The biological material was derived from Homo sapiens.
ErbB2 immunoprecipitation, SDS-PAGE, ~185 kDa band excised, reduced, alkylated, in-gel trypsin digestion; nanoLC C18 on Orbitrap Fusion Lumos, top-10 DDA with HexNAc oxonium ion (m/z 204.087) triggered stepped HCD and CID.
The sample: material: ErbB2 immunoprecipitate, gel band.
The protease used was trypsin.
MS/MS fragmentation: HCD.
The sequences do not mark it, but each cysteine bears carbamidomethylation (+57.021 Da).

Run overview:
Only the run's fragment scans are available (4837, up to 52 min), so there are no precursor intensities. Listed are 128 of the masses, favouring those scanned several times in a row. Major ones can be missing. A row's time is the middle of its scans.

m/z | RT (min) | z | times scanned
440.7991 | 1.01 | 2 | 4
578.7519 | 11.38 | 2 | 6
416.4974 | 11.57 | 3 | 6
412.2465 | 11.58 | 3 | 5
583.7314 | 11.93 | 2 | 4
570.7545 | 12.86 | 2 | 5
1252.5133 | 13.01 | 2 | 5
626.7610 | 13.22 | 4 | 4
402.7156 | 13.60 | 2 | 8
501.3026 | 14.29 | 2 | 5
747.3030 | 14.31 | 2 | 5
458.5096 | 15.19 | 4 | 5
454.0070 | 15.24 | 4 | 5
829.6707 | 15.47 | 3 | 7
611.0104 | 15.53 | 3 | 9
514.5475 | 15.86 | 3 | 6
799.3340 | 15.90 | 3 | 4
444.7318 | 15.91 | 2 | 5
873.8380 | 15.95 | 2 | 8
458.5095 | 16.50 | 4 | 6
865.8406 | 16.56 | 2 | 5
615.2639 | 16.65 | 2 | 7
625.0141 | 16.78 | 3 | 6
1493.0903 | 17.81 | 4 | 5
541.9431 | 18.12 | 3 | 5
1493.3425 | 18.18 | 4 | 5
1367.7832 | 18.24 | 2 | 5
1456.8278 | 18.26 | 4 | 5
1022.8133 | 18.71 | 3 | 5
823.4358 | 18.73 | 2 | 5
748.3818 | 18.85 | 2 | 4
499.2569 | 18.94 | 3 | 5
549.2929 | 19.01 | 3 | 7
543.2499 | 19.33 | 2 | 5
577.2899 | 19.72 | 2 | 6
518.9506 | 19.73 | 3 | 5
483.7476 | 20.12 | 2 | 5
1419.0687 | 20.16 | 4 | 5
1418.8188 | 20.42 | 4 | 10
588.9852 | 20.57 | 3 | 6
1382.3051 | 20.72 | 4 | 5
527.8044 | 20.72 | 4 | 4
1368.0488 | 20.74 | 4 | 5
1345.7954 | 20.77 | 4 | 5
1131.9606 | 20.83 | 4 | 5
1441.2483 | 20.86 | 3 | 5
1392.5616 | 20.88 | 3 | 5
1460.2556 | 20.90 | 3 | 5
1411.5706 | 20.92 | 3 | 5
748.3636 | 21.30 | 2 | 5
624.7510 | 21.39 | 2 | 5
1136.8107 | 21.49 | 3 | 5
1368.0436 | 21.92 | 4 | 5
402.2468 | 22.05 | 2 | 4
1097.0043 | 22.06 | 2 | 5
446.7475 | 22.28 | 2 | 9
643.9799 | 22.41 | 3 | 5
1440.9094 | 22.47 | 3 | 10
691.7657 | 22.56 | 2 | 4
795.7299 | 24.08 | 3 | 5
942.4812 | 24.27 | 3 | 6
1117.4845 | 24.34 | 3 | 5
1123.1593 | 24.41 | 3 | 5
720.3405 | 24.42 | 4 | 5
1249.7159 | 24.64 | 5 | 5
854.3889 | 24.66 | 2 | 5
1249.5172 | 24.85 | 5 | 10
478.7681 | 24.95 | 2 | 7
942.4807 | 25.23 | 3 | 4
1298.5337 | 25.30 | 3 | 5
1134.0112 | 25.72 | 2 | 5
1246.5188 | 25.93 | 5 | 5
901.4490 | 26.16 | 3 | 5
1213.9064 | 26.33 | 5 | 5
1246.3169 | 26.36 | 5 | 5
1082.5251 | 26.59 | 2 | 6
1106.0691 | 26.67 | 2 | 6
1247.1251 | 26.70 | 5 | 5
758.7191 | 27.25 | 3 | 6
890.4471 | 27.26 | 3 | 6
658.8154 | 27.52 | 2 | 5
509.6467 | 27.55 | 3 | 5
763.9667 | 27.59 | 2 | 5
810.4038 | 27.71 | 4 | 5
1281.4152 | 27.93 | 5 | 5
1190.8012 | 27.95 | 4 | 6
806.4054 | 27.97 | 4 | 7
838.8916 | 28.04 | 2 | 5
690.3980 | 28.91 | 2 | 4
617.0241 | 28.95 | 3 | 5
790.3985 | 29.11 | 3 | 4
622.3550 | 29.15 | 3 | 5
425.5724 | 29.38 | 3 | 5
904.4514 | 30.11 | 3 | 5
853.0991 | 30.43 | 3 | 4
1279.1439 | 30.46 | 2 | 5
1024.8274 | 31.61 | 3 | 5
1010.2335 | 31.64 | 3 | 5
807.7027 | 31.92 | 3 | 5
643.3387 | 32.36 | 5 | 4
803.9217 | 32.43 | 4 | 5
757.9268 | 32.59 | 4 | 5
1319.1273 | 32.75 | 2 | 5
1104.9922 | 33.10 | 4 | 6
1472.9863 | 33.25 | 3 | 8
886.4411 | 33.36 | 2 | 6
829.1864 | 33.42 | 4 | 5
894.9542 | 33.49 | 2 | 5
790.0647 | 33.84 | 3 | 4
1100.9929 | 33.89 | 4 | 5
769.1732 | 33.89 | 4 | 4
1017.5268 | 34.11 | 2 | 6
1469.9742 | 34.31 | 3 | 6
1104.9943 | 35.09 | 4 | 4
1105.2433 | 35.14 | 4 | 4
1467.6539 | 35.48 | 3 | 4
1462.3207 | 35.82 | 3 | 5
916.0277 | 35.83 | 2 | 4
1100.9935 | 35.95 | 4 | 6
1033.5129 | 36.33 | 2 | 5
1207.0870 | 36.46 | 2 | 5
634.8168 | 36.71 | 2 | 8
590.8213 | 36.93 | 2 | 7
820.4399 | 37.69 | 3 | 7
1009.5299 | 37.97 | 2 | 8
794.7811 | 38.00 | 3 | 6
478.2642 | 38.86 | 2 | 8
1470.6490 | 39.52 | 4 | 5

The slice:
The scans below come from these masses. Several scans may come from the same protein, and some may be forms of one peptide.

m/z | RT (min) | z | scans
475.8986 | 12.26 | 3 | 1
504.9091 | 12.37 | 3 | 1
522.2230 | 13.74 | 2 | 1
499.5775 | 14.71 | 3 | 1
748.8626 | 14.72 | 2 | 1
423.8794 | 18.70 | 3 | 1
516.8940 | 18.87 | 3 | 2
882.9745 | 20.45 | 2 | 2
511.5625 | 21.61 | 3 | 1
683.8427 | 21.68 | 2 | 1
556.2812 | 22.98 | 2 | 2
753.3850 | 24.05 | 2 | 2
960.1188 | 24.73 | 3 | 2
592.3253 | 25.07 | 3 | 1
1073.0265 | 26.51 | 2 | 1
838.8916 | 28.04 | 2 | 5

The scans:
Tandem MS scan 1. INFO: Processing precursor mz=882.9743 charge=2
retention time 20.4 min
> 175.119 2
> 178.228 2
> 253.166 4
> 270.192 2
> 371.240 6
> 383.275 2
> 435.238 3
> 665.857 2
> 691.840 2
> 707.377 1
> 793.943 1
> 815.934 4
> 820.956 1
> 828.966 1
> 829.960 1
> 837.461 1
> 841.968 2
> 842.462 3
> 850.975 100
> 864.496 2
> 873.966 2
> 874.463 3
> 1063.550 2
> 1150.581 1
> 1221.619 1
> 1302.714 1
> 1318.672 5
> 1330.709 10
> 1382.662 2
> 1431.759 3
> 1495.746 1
Annotated peaks:
- y1, 175.119
- b2-NH3, 253.166
- b2, 270.192
- y3-CH4SO, 371.240
- b3, 383.275
- y3, 435.238
- b12(2+), 665.857
- y12(2+), 691.840
- y7-CH4SO, 837.461
- p-CH4SO(2+), 850.975
- b8, 864.496
- p-H2O(2+), 873.966
- p-NH3(2+), 874.463
- y9-CH4SO, 1063.550
- y10-CH4SO, 1150.581
- y11-CH4SO, 1221.619
- a12, 1302.714
- y12-CH4SO, 1318.672
- b12, 1330.709
- y12, 1382.662
- y13-CH4SO, 1431.759
- y13, 1495.746
What it could be:
* LRLPASPETHLDM[Oxidation]LR | 90%
Protein: Receptor tyrosine-protein kinase erbB-2 (ERBB2, P04626)

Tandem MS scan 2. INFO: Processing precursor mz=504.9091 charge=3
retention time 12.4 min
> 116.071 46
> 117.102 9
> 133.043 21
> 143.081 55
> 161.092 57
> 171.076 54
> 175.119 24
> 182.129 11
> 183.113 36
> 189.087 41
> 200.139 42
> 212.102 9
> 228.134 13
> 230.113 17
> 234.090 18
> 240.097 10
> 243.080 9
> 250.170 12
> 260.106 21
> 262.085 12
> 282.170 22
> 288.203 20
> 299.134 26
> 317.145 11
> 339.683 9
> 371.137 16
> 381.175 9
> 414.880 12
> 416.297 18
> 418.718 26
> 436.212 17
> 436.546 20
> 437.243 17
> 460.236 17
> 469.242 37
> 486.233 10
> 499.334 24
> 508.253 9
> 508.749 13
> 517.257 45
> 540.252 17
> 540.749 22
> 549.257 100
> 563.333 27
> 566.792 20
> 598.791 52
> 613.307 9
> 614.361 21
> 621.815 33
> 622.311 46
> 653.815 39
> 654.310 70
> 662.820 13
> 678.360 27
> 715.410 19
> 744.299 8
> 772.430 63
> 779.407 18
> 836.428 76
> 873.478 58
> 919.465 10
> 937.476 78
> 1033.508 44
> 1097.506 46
Annotated peaks:
- imm(C(cam)), 133.043
- a2, 161.092
- b2-H2O, 171.076
- y1, 175.119
- b2, 189.087
- y3-NH3(2+), 200.139
- internal-TQ-H2O, 212.102
- internal-QV, 228.134
- internal-TQ, 230.113
- internal-CT-CO, 234.090
- y4-CH4SO(2+), 250.170
- internal-VC, 260.106
- internal-CT, 262.085
- y4(2+), 282.170
- y2, 288.203
- b3-H2O, 299.134
- b3, 317.145
- y5(2+), 339.683
- y3, 416.297
- y7(2+), 418.718
- y8-CH4SO(2+), 437.243
- y8-H2O(2+), 460.236
- y8(2+), 469.242
- y4-CH4SO, 499.334
- y9-CH4SO(2+), 517.257
- y9-H2O(2+), 540.252
- y9-NH3(2+), 540.749
- y9(2+), 549.257
- y4, 563.333
- y10-CH4SO(2+), 566.792
- y10(2+), 598.791
- y5-CH4SO, 614.361
- y11-H2O(2+), 653.815
- y11-NH3(2+), 654.310
- y11(2+), 662.820
- y5, 678.360
- y6-CH4SO, 715.410
- y7-CH4SO, 772.430
- y6, 779.407
- y7, 836.428
- y8-CH4SO, 873.478
- y8-H2O, 919.465
- y8, 937.476
- y9-CH4SO, 1033.508
- y9, 1097.506
What it could be:
* STQVCTGTDM[Oxidation]KLR | 99%
Protein: Receptor tyrosine-protein kinase erbB-2 (ERBB2, P04626)

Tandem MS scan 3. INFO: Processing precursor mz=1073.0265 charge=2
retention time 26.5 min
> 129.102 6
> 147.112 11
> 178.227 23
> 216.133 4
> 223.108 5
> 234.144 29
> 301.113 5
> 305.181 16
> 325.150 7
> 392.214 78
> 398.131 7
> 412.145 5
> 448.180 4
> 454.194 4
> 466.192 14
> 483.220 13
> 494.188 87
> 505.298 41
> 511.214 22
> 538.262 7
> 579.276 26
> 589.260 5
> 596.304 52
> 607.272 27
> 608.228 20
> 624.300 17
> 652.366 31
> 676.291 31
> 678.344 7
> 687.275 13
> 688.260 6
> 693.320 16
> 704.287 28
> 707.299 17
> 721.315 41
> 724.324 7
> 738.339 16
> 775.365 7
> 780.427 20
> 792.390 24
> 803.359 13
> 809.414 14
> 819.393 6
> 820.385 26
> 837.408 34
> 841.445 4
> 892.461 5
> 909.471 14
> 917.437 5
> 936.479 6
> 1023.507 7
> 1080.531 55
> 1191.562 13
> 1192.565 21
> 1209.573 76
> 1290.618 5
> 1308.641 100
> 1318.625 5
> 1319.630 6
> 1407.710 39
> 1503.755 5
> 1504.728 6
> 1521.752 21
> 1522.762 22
Annotated peaks:
- y1-H2O, 129.102
- y1, 147.112
- y2-H2O, 216.133
- y2, 234.144
- internal-EGN, 301.113
- y3, 305.181
- internal-D[Dehydrated]NI, 325.150
- y4, 392.214
- internal-GED[Dehydrated]N, 398.131
- internal-ED[Dehydrated]NI, 454.194
- a5, 483.220
- b5-NH3, 494.188
- y5, 505.298
- b5, 511.214
- a6, 596.304
- b6-NH3, 607.272
- b6, 624.300
- y6, 652.366
- b7-NH3, 721.315
- b7, 738.339
- y7, 780.427
- y15-NH3(2+), 809.414
- b8-H2O, 819.393
- b8-NH3, 820.385
- b8, 837.408
- y8, 909.471
- b9, 936.479
- y9, 1023.507
- y10, 1080.531
- y11-H2O, 1191.562
- y11, 1209.573
- y12, 1308.641
- y13, 1407.710
- y14-H2O, 1503.755
- y14-NH3, 1504.728
- y14, 1521.752
- y14 13C, 1522.762
What it could be:
* LGED[Dehydrated]NINVVEGNEQFISASK | 65%
* LGE[Dehydrated]DNINVVEGNEQFISASK | 25%
Too few site-determining ions to place the modification firmly.
Protein: Serine protease 1 (PRSS1, P00760, Bos taurus), a common contaminant

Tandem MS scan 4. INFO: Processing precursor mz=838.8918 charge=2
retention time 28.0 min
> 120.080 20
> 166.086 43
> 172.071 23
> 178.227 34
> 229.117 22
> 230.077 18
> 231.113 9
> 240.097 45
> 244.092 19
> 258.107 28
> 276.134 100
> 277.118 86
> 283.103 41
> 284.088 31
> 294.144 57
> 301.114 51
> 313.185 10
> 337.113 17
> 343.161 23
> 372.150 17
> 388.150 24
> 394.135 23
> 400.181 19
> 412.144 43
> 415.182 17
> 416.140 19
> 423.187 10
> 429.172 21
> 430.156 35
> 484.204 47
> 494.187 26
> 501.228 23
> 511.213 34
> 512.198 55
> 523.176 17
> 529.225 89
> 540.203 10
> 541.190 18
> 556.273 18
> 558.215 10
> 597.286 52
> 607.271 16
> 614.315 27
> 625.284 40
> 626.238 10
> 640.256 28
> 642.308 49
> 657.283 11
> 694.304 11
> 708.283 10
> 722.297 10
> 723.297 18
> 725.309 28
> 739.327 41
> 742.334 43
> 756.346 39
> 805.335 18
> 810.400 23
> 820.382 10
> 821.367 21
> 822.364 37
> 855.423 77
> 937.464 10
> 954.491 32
Annotated peaks:
- imm(F), 120.080
- y1, 166.086
- internal-GN, 172.071
- internal-VE, 229.117
- internal-DN, 230.077
- internal-EQ-H2O, 240.097
- internal-NE, 244.092
- internal-EQ, 258.107
- y2-H2O, 276.134
- y2-NH3, 277.118
- internal-EGN-H2O, 283.103
- y2, 294.144
- internal-EGN, 301.114
- internal-NVV, 313.185
- internal-DNI, 343.161
- internal-NEQ, 372.150
- internal-VEGN, 400.181
- b4, 415.182
- internal-GEDN, 416.140
- y3, 423.187
- internal-GNEQ, 429.172
- internal-EGNE, 430.156
- a5, 501.228
- b5-H2O, 511.213
- b5-NH3, 512.198
- b5, 529.225
- a6, 614.315
- b6-NH3, 625.284
- b6, 642.308
- y6, 723.297
- b7-NH3, 739.327
- b7, 756.346
- y7-NH3, 805.335
- y7, 822.364
- b8, 855.423
- b9-NH3, 937.464
- b9, 954.491
What it could be:
* LGEDNINVVEGNEQF | 99%
Protein: Serine protease 1 (PRSS1, P00760, Bos taurus), a common contaminant

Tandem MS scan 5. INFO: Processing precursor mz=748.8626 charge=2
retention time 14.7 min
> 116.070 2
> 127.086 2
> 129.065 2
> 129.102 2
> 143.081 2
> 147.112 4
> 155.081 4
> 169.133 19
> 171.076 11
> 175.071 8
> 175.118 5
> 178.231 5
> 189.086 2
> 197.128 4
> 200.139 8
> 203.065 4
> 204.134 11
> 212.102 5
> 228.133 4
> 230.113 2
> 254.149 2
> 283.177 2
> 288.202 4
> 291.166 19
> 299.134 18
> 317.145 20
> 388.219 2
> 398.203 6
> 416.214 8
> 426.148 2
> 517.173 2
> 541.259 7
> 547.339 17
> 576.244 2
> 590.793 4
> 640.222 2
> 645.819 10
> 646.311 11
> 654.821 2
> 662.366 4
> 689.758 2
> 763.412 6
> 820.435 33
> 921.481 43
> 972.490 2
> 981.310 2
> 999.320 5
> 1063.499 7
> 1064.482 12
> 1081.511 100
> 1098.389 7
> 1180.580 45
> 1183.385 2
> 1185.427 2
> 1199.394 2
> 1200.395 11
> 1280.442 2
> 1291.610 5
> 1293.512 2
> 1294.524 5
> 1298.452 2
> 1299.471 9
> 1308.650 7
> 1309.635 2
Compared with scan 2, this peptide measures about 15.99 Da lighter. Shared peaks include that scan's b2, b3, y1 and y2. Moved by the same mass: that scan's y4 to 547.339, y5 to 662.366, y6 to 763.412, y7 to 820.435, y8 to 921.481.
Annotated peaks:
- b2-H2O, 171.076
- y1, 175.118
- b2, 189.086
- internal-QV-CO, 200.139
- internal-TQ-H2O, 212.102
- internal-QV, 228.133
- internal-TQ, 230.113
- y2, 288.202
- b3-H2O, 299.134
- b3, 317.145
- a4, 388.219
- b4-H2O, 398.203
- b4, 416.214
- y9(2+), 541.259
- y4, 547.339
- b5, 576.244
- y10(2+), 590.793
- y11-H2O(2+), 645.819
- y11-NH3(2+), 646.311
- y11(2+), 654.821
- y5, 662.366
- y6, 763.412
- y7, 820.435
- y8, 921.481
- y9-H2O, 1063.499
- y9-NH3, 1064.482
- y9, 1081.511
- y10, 1180.580
- y11-NH3, 1291.610
- y11, 1308.650
What it could be:
* STQVCTGTDMKLR | 99%
Protein: Receptor tyrosine-protein kinase erbB-2 (ERBB2, P04626)

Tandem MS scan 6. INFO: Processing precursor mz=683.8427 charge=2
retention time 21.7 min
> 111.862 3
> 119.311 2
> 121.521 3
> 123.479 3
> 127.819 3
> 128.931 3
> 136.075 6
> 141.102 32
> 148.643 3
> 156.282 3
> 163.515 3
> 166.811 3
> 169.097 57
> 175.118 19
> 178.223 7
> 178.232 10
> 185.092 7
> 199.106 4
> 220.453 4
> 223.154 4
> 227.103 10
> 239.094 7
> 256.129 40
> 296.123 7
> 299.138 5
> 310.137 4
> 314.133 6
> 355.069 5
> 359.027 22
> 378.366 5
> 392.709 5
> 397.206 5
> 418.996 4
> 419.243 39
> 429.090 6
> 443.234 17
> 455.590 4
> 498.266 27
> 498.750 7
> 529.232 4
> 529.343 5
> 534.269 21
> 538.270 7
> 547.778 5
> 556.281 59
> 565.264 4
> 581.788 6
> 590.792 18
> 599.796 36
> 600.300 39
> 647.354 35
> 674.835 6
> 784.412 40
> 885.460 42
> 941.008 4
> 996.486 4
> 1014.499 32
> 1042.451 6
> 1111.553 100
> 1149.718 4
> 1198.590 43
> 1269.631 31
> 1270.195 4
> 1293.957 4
Annotated peaks:
- a2, 141.102
- b2, 169.097
- y1, 175.118
- internal-SP, 185.092
- internal-PE-CO, 199.106
- internal-PE, 227.103
- b3, 256.129
- internal-SPE-H2O, 296.123
- internal-SPE, 314.133
- y6(2+), 392.709
- y3, 419.243
- y7(2+), 443.234
- y8-H2O(2+), 498.750
- y4, 534.269
- y9(2+), 556.281
- b6-H2O, 565.264
- y10-H2O(2+), 590.792
- y10(2+), 599.796
- y10(2+) 13C, 600.300
- y5, 647.354
- p-H2O(2+), 674.835
- y6, 784.412
- y7, 885.460
- y8-H2O, 996.486
- y8, 1014.499
- y9, 1111.553
- y10, 1198.590
- y11, 1269.631
What it could be:
* PASPETHLDMLR | 99%
Protein: Receptor tyrosine-protein kinase erbB-2 (ERBB2, P04626)

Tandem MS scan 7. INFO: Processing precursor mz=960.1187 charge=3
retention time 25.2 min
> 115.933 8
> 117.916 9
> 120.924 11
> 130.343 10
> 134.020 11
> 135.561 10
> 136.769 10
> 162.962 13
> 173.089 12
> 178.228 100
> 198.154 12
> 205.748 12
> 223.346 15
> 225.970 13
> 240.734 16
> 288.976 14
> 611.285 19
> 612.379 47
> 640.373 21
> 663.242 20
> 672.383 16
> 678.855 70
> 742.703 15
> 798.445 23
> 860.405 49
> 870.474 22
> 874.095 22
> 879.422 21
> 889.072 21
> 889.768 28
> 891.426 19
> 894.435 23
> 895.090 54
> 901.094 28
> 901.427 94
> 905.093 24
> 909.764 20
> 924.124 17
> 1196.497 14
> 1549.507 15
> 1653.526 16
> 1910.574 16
Annotated peaks: no assignments
What it could be: no confident match

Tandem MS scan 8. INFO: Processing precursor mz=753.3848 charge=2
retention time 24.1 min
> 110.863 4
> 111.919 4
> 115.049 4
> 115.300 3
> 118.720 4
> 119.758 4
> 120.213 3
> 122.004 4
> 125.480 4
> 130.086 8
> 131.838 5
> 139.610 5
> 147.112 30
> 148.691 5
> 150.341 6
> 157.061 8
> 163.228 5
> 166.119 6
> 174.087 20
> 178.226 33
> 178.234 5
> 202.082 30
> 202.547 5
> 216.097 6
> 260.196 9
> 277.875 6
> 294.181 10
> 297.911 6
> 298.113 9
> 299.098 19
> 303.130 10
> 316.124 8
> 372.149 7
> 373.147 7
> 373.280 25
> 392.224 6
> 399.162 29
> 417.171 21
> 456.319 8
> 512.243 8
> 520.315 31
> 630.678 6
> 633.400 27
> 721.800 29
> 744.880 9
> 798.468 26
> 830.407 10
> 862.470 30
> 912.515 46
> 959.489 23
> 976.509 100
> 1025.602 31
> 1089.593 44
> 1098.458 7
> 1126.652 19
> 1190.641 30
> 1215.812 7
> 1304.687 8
Annotated peaks:
- y1-NH3, 130.086
- y1, 147.112
- a2, 174.087
- b2, 202.082
- internal-NT, 216.097
- y2, 260.196
- b3-H2O, 298.113
- b3-NH3, 299.098
- internal-SNT, 303.130
- b3, 316.124
- y3, 373.280
- b4-H2O, 399.162
- b4, 417.171
- y4-CH4SO, 456.319
- b5-H2O, 512.243
- y4, 520.315
- y5, 633.400
- y7-CH4SO, 798.468
- y7, 862.470
- y8-CH4SO, 912.515
- y8-NH3, 959.489
- y8, 976.509
- y9-CH4SO, 1025.602
- y9, 1089.593
- y10, 1190.641
- y11, 1304.687
What it could be:
* NSNTLNNDIM[Oxidation]LIK | 99%
Protein: Serine protease 1 (PRSS1, P00760, Bos taurus), a common contaminant

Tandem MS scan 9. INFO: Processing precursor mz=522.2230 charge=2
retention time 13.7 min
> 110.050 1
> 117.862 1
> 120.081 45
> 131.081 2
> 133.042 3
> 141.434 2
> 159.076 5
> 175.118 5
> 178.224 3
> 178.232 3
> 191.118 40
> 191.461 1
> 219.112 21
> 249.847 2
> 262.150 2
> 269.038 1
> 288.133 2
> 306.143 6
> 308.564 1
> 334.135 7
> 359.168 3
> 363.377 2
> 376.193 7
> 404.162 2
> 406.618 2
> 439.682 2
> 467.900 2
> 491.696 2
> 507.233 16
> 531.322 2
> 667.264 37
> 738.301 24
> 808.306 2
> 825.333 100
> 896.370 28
Annotated peaks:
- imm(F), 120.081
- internal-AS-CO, 131.081
- imm(C(cam)), 133.042
- internal-AS, 159.076
- y1, 175.118
- a2, 191.118
- b2, 219.112
- y2, 262.150
- b3-H2O, 288.133
- b3, 306.143
- y5(2+), 334.135
- b4-H2O, 359.168
- y3, 376.193
- y7-H2O(2+), 404.162
- y8-H2O(2+), 439.682
- y4, 507.233
- y5, 667.264
- y6, 738.301
- y7-NH3, 808.306
- y7, 825.333
- y8, 896.370
What it could be:
* FASACMNSR | 99%
Protein: Sterile alpha motif domain-containing protein 9 (SAMD9, Q5K651) (or a close relative)

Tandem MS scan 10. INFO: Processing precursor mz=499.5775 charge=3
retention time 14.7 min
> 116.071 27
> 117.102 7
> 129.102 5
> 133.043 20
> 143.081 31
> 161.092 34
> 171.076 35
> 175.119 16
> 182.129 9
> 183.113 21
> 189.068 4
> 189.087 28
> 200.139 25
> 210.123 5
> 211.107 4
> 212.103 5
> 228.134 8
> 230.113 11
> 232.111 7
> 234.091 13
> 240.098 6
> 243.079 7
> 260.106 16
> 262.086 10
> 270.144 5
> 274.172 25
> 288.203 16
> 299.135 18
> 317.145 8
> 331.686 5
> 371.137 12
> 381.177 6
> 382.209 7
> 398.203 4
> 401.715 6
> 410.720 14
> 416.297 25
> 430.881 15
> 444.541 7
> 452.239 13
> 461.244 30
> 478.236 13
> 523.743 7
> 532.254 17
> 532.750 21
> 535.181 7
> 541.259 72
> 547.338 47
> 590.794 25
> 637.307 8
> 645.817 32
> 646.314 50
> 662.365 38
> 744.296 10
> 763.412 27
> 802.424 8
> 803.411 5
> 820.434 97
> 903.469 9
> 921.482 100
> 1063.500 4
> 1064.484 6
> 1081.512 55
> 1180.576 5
The same neutral mass as scan 5, at another charge and at about the same time. The peaks in common include scan 5's y5, y6, y7, y8, y9, y9(2+), y10 and y10(2+).
Annotated peaks:
- imm(C(cam)), 133.043
- a2, 161.092
- b2-H2O, 171.076
- y1, 175.119
- b2, 189.087
- y3-NH3(2+), 200.139
- internal-TQ-H2O, 212.103
- internal-QV, 228.134
- internal-TQ, 230.113
- internal-VC-CO, 232.111
- internal-CT-CO, 234.091
- internal-VC, 260.106
- internal-CT, 262.086
- y4(2+), 274.172
- y2, 288.203
- b3-H2O, 299.135
- b3, 317.145
- y5(2+), 331.686
- y6(2+), 382.209
- b4-H2O, 398.203
- y7-H2O(2+), 401.715
- y7(2+), 410.720
- y3, 416.297
- y8-H2O(2+), 452.239
- y8(2+), 461.244
- y9-H2O(2+), 532.254
- y9-NH3(2+), 532.750
- y9(2+), 541.259
- y4, 547.338
- y10(2+), 590.794
- y11-H2O(2+), 645.817
- y11-NH3(2+), 646.314
- y5, 662.365
- y6, 763.412
- y7-H2O, 802.424
- y7-NH3, 803.411
- y7, 820.434
- y8-H2O, 903.469
- y8, 921.482
- y9-H2O, 1063.500
- y9-NH3, 1064.484
- y9, 1081.512
- y10, 1180.576
What it could be:
* STQVCTGTDMKLR | 99%
Protein: Receptor tyrosine-protein kinase erbB-2 (ERBB2, P04626)

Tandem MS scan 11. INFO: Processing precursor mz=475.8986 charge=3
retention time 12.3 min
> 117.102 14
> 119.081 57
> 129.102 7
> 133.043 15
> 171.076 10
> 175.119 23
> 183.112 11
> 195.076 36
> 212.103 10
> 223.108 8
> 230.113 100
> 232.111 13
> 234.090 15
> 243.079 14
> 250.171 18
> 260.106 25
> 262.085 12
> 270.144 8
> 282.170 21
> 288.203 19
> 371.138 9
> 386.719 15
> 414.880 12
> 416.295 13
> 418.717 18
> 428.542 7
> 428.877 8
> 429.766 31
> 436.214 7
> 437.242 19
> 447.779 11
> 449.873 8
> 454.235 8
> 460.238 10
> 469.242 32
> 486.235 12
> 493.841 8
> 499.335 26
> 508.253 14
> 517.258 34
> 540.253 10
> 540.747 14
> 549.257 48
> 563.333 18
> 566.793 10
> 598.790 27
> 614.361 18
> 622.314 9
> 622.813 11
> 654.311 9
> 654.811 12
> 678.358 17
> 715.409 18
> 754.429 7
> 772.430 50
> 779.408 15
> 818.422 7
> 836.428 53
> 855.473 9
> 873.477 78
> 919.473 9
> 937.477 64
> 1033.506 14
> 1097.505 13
Relative to scan 2, this peptide measures about 87.03 Da lighter. Shared peaks include scan 2's y6, y7, y7(2+), y8, y8(2+), y9, y9(2+) and y10(2+). Shifted by that mass: scan 2's b3 to 230.113 (b2 here).
Annotated peaks:
- imm(C(cam)), 133.043
- y1, 175.119
- b2-H2O, 212.103
- b2, 230.113
- internal-VC-CO, 232.111
- internal-CT-CO, 234.090
- y4-CH4SO(2+), 250.171
- internal-VC, 260.106
- internal-CT, 262.085
- y4(2+), 282.170
- y2, 288.203
- y7-CH4SO(2+), 386.719
- y3, 416.295
- y7(2+), 418.717
- y8-CH4SO(2+), 437.242
- y8-H2O(2+), 460.238
- y8(2+), 469.242
- y4-CH4SO, 499.335
- y9-CH4SO(2+), 517.258
- y9-H2O(2+), 540.253
- y9-NH3(2+), 540.747
- y9(2+), 549.257
- y4, 563.333
- y10-CH4SO(2+), 566.793
- y10(2+), 598.790
- y5-CH4SO, 614.361
- y11-NH3(2+), 654.311
- y11-NH3(2+) 13C, 654.811
- y5, 678.358
- y6-CH4SO, 715.409
- y7-CH4SO, 772.430
- y6, 779.408
- y7-H2O, 818.422
- y7, 836.428
- y8-CH4SO, 873.477
- y8-H2O, 919.473
- y8, 937.477
- y9-CH4SO, 1033.506
- y9, 1097.505
What it could be:
* TQVCTGTDM[Oxidation]KLR | 99%
Protein: Receptor tyrosine-protein kinase erbB-2 (ERBB2, P04626)

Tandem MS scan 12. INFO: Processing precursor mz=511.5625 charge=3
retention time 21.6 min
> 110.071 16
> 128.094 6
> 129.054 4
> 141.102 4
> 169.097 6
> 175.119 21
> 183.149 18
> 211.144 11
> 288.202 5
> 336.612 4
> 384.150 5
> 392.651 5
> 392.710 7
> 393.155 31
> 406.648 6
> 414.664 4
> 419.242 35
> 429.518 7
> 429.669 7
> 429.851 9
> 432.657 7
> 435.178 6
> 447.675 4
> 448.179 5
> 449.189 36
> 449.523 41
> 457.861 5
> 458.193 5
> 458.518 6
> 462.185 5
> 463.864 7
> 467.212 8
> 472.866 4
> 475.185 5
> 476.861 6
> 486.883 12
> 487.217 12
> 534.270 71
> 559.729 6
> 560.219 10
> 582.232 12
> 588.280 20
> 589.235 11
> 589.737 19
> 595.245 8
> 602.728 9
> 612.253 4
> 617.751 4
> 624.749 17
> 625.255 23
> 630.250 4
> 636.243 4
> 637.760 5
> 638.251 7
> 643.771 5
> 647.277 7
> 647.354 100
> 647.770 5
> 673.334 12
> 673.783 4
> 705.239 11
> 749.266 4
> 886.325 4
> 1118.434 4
Relative to scan 6, this peptide measures about 165.99 Da heavier. The peaks in common include scan 6's y1, y3, y4, y5 and y6(2+).
Annotated peaks:
- imm(H), 110.071
- y1, 175.119
- a2, 183.149
- b2, 211.144
- y2, 288.202
- y6(2+), 392.710
- y3, 419.242
- y4, 534.270
- y5, 647.354
- b7, 749.266
- b8, 886.325
What it could be:
* LPASPETHLDMLR, carrying an iron(III) ion in place of three protons (+52.911 Da) at an undetermined site | 90%
Protein: Receptor tyrosine-protein kinase erbB-2 (ERBB2, P04626)

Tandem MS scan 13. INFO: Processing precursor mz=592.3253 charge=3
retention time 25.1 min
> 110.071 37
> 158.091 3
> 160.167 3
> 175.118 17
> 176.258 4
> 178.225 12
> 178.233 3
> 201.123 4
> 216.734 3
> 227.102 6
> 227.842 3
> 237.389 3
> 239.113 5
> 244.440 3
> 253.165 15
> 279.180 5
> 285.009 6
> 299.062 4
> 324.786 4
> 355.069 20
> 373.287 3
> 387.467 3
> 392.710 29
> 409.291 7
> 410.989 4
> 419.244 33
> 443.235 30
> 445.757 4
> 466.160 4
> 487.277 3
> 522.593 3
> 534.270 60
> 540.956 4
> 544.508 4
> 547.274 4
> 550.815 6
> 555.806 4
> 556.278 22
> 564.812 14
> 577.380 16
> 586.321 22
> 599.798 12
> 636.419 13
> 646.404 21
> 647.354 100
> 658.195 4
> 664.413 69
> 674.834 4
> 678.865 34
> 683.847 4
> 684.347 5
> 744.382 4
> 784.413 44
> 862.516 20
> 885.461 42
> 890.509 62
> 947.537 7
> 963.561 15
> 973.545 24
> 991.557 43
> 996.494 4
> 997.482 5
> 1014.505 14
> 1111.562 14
Compared with scan 6, this peptide measures about 408.28 Da heavier. Recurring here: scan 6's y6, y6(2+), y7, y7(2+), y8, y9, y9(2+) and y10(2+). Moved by the same mass: that scan's b2 to 577.380 (b5 here), b3 to 664.413 (b6 here).
Annotated peaks:
- imm(H), 110.071
- y1-NH3, 158.091
- y1, 175.118
- internal-PE, 227.102
- internal-TH, 239.113
- b2-NH3, 279.180
- y6(2+), 392.710
- b3, 409.291
- y3, 419.244
- y7(2+), 443.235
- b8(2+), 445.757
- b9-H2O(2+), 487.277
- y4, 534.270
- y9-H2O(2+), 547.274
- b10-H2O(2+), 555.806
- y9(2+), 556.278
- b10(2+), 564.812
- b5, 577.380
- p-H2O(3+), 586.321
- y10(2+), 599.798
- a6, 636.419
- b6-H2O, 646.404
- y5, 647.354
- b6, 664.413
- y12-H2O(2+), 674.834
- b12(2+), 678.865
- y12(2+), 683.847
- y12(2+) 13C, 684.347
- b13(2+), 744.382
- y6, 784.413
- a8, 862.516
- y7, 885.461
- b8, 890.509
- a9, 963.561
- b9-H2O, 973.545
- b9, 991.557
- y8-H2O, 996.494
- y8-NH3, 997.482
- y8, 1014.505
- y9, 1111.562
What it could be:
* [Delta:H(2)C(2)]-LRLPASPETHLDMLR | 85%
Protein: Receptor tyrosine-protein kinase erbB-2 (ERBB2, P04626)

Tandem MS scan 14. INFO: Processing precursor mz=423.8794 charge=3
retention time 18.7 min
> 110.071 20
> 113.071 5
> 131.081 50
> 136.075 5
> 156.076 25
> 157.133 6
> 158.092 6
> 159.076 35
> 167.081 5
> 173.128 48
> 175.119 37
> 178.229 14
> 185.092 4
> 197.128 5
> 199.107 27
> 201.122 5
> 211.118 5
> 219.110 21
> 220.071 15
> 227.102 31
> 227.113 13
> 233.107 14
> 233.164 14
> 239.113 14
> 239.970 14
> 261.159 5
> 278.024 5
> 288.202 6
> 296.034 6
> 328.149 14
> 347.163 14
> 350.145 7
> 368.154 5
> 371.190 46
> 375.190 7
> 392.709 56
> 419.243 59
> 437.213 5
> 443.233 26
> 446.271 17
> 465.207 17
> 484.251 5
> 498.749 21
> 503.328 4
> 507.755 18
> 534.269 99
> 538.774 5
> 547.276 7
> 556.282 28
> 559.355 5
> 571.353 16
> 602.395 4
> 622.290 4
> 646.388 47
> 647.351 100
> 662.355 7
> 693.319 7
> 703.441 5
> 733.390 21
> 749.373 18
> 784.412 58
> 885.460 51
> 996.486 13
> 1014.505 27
Compared with scan 6, the neutral mass is about 97.05 Da lighter. The peaks in common include scan 6's y4, y5, y6, y6(2+), y7, y7(2+), y8 and y9(2+). Moved by the same mass: that scan's b3 to 159.076 (b2 here).
Annotated peaks:
- imm(H), 110.071
- a2, 131.081
- y1-NH3, 158.092
- b2, 159.076
- internal-SP-H2O, 167.081
- y1, 175.119
- internal-SP, 185.092
- internal-PE-CO, 199.107
- internal-TH-CO, 211.118
- internal-PE, 227.102
- internal-TH, 239.113
- y2, 288.202
- internal-PET, 328.149
- internal-ETH-H2O, 350.145
- internal-ETH, 368.154
- y9(3+), 371.190
- y6(2+), 392.709
- y3, 419.243
- y7(2+), 443.233
- internal-PETH, 465.207
- y8-H2O(2+), 498.749
- y8(2+), 507.755
- y4, 534.269
- y9-H2O(2+), 547.276
- y9(2+), 556.282
- y5, 647.351
- internal-PETHLD, 693.319
- y6, 784.412
- y7, 885.460
- y8-H2O, 996.486
- y8, 1014.505
What it could be:
* ASPETHLDMLR | 99%
Protein: Receptor tyrosine-protein kinase erbB-2 (ERBB2, P04626)

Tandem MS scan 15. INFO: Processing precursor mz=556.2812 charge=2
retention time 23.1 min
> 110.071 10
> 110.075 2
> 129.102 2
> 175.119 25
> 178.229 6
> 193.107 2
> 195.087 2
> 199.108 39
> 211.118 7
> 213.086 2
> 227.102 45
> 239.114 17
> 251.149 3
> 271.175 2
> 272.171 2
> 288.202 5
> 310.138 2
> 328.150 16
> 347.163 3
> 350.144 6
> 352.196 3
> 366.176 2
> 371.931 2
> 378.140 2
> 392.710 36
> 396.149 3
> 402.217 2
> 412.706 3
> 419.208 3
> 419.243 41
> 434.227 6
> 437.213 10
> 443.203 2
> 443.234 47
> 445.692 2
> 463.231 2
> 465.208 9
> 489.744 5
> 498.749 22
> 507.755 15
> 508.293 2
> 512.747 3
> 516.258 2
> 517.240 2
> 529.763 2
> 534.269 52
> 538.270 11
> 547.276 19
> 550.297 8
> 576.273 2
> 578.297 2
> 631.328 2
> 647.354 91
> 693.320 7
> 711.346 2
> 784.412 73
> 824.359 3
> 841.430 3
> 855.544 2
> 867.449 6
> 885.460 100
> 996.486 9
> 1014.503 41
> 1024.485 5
Compared with scan 14, the neutral mass is about 158.07 Da lighter. Recurring here: scan 14's y4, y5, y6, y6(2+), y7, y7(2+), y8 and y8(2+).
Annotated peaks:
- imm(H), 110.071
- y1, 175.119
- a2, 199.108
- internal-TH-CO, 211.118
- b2, 227.102
- internal-TH, 239.114
- internal-HL, 251.149
- y2-NH3, 271.175
- y2, 288.202
- b3-H2O, 310.138
- b3, 328.150
- b6(2+), 347.163
- internal-THL, 352.196
- internal-HLD, 366.176
- y6(2+), 392.710
- y3-NH3, 402.217
- y3, 419.243
- y7-H2O(2+), 434.227
- a4, 437.213
- y7(2+), 443.234
- b4, 465.208
- y8-H2O(2+), 498.749
- y8(2+), 507.755
- y4-H2O, 516.258
- y4-NH3, 517.240
- y4, 534.269
- p-H2O(2+), 547.276
- a5, 550.297
- b5, 578.297
- y5, 647.354
- b6, 693.320
- y6, 784.412
- b7, 824.359
- y7-H2O, 867.449
- y7, 885.460
- y8-H2O, 996.486
- y8, 1014.503
What it could be:
* PETHLDMLR | 99%
Protein: Receptor tyrosine-protein kinase erbB-2 (ERBB2, P04626)

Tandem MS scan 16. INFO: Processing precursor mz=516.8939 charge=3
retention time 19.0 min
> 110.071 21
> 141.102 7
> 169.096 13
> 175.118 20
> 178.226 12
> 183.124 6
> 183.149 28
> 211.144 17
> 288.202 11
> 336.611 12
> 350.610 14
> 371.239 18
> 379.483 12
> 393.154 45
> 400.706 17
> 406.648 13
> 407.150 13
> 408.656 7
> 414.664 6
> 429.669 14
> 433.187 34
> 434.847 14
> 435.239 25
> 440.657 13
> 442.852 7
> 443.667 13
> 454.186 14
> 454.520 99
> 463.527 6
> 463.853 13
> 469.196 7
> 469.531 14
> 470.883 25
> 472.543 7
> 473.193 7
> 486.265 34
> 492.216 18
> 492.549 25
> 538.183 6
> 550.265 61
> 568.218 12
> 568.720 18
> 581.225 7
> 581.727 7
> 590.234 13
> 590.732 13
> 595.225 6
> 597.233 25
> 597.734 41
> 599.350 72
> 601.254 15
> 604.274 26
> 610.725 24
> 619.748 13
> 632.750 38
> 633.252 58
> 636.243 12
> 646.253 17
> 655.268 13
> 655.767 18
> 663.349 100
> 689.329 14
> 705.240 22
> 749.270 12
Against scan 12, this peptide measures about 15.99 Da heavier. Recurring here: that scan's b2, b7, y1 and y2. Moved by the same mass, divided by the ion's charge: that scan's y3 to 435.239, y4 to 550.265, y5 to 663.349, y6(2+) to 400.706.
Annotated peaks:
- imm(H), 110.071
- y1, 175.118
- a2, 183.149
- b2, 211.144
- y2, 288.202
- y3-CH4SO, 371.239
- y6(2+), 400.706
- y3, 435.239
- b8(2+), 443.667
- y4-CH4SO, 486.265
- y4, 550.265
- y9-H2O(2+), 581.727
- y9(2+), 590.732
- y5-CH4SO, 599.350
- y5, 663.349
- b7, 749.270
What it could be:
* LPASPETHLDM[Oxidation]LR + an iron(III) ion in place of three protons (+52.911 Da) (site open) | 90%
Protein: Receptor tyrosine-protein kinase erbB-2 (ERBB2, P04626)

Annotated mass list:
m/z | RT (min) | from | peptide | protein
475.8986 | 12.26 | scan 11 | TQVCTGTDM[Oxidation]KLR | ERBB2
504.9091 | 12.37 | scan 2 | STQVCTGTDM[Oxidation]KLR | ERBB2
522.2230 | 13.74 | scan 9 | FASACMNSR | SAMD9 (or a close relative)
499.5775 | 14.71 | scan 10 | STQVCTGTDMKLR | ERBB2
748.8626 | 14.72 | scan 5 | STQVCTGTDMKLR | ERBB2
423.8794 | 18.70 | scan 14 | ASPETHLDMLR | ERBB2
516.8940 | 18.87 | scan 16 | LPASPETHLDM[Oxidation]LR and an iron(III) ion in place of three protons (+52.911 Da), position not fixed by the fragments | ERBB2
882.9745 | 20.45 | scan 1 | LRLPASPETHLDM[Oxidation]LR | ERBB2
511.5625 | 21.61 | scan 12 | LPASPETHLDMLR + an iron(III) ion in place of three protons (+52.911 Da) (site open) | ERBB2
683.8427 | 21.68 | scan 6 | PASPETHLDMLR | ERBB2
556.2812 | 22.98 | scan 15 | PETHLDMLR | ERBB2
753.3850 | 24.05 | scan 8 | NSNTLNNDIM[Oxidation]LIK | PRSS1 of Bos taurus, a contaminant
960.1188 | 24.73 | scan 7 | not assigned | -
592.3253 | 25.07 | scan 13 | [Delta:H(2)C(2)]-LRLPASPETHLDMLR | ERBB2
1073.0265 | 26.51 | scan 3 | LGED[Dehydrated]NINVVEGNEQFISASK (site uncertain) | PRSS1 of Bos taurus, a contaminant
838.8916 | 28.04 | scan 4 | LGEDNINVVEGNEQF | PRSS1 of Bos taurus, a contaminant

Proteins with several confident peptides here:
- Scans 1, 2, 5, 6, 10, 11, 12, 13, 14, 15 and 16: 7 peptides of Receptor tyrosine-protein kinase erbB-2 (ERBB2, P04626). These scans cover residues 22-47 of its 1255 residues.
- Scans 3, 4 and 8: 3 peptides of Serine protease 1 (PRSS1, P00760, Bos taurus), a common contaminant. These scans cover residues 73-92 and 100-112 of its 246 residues.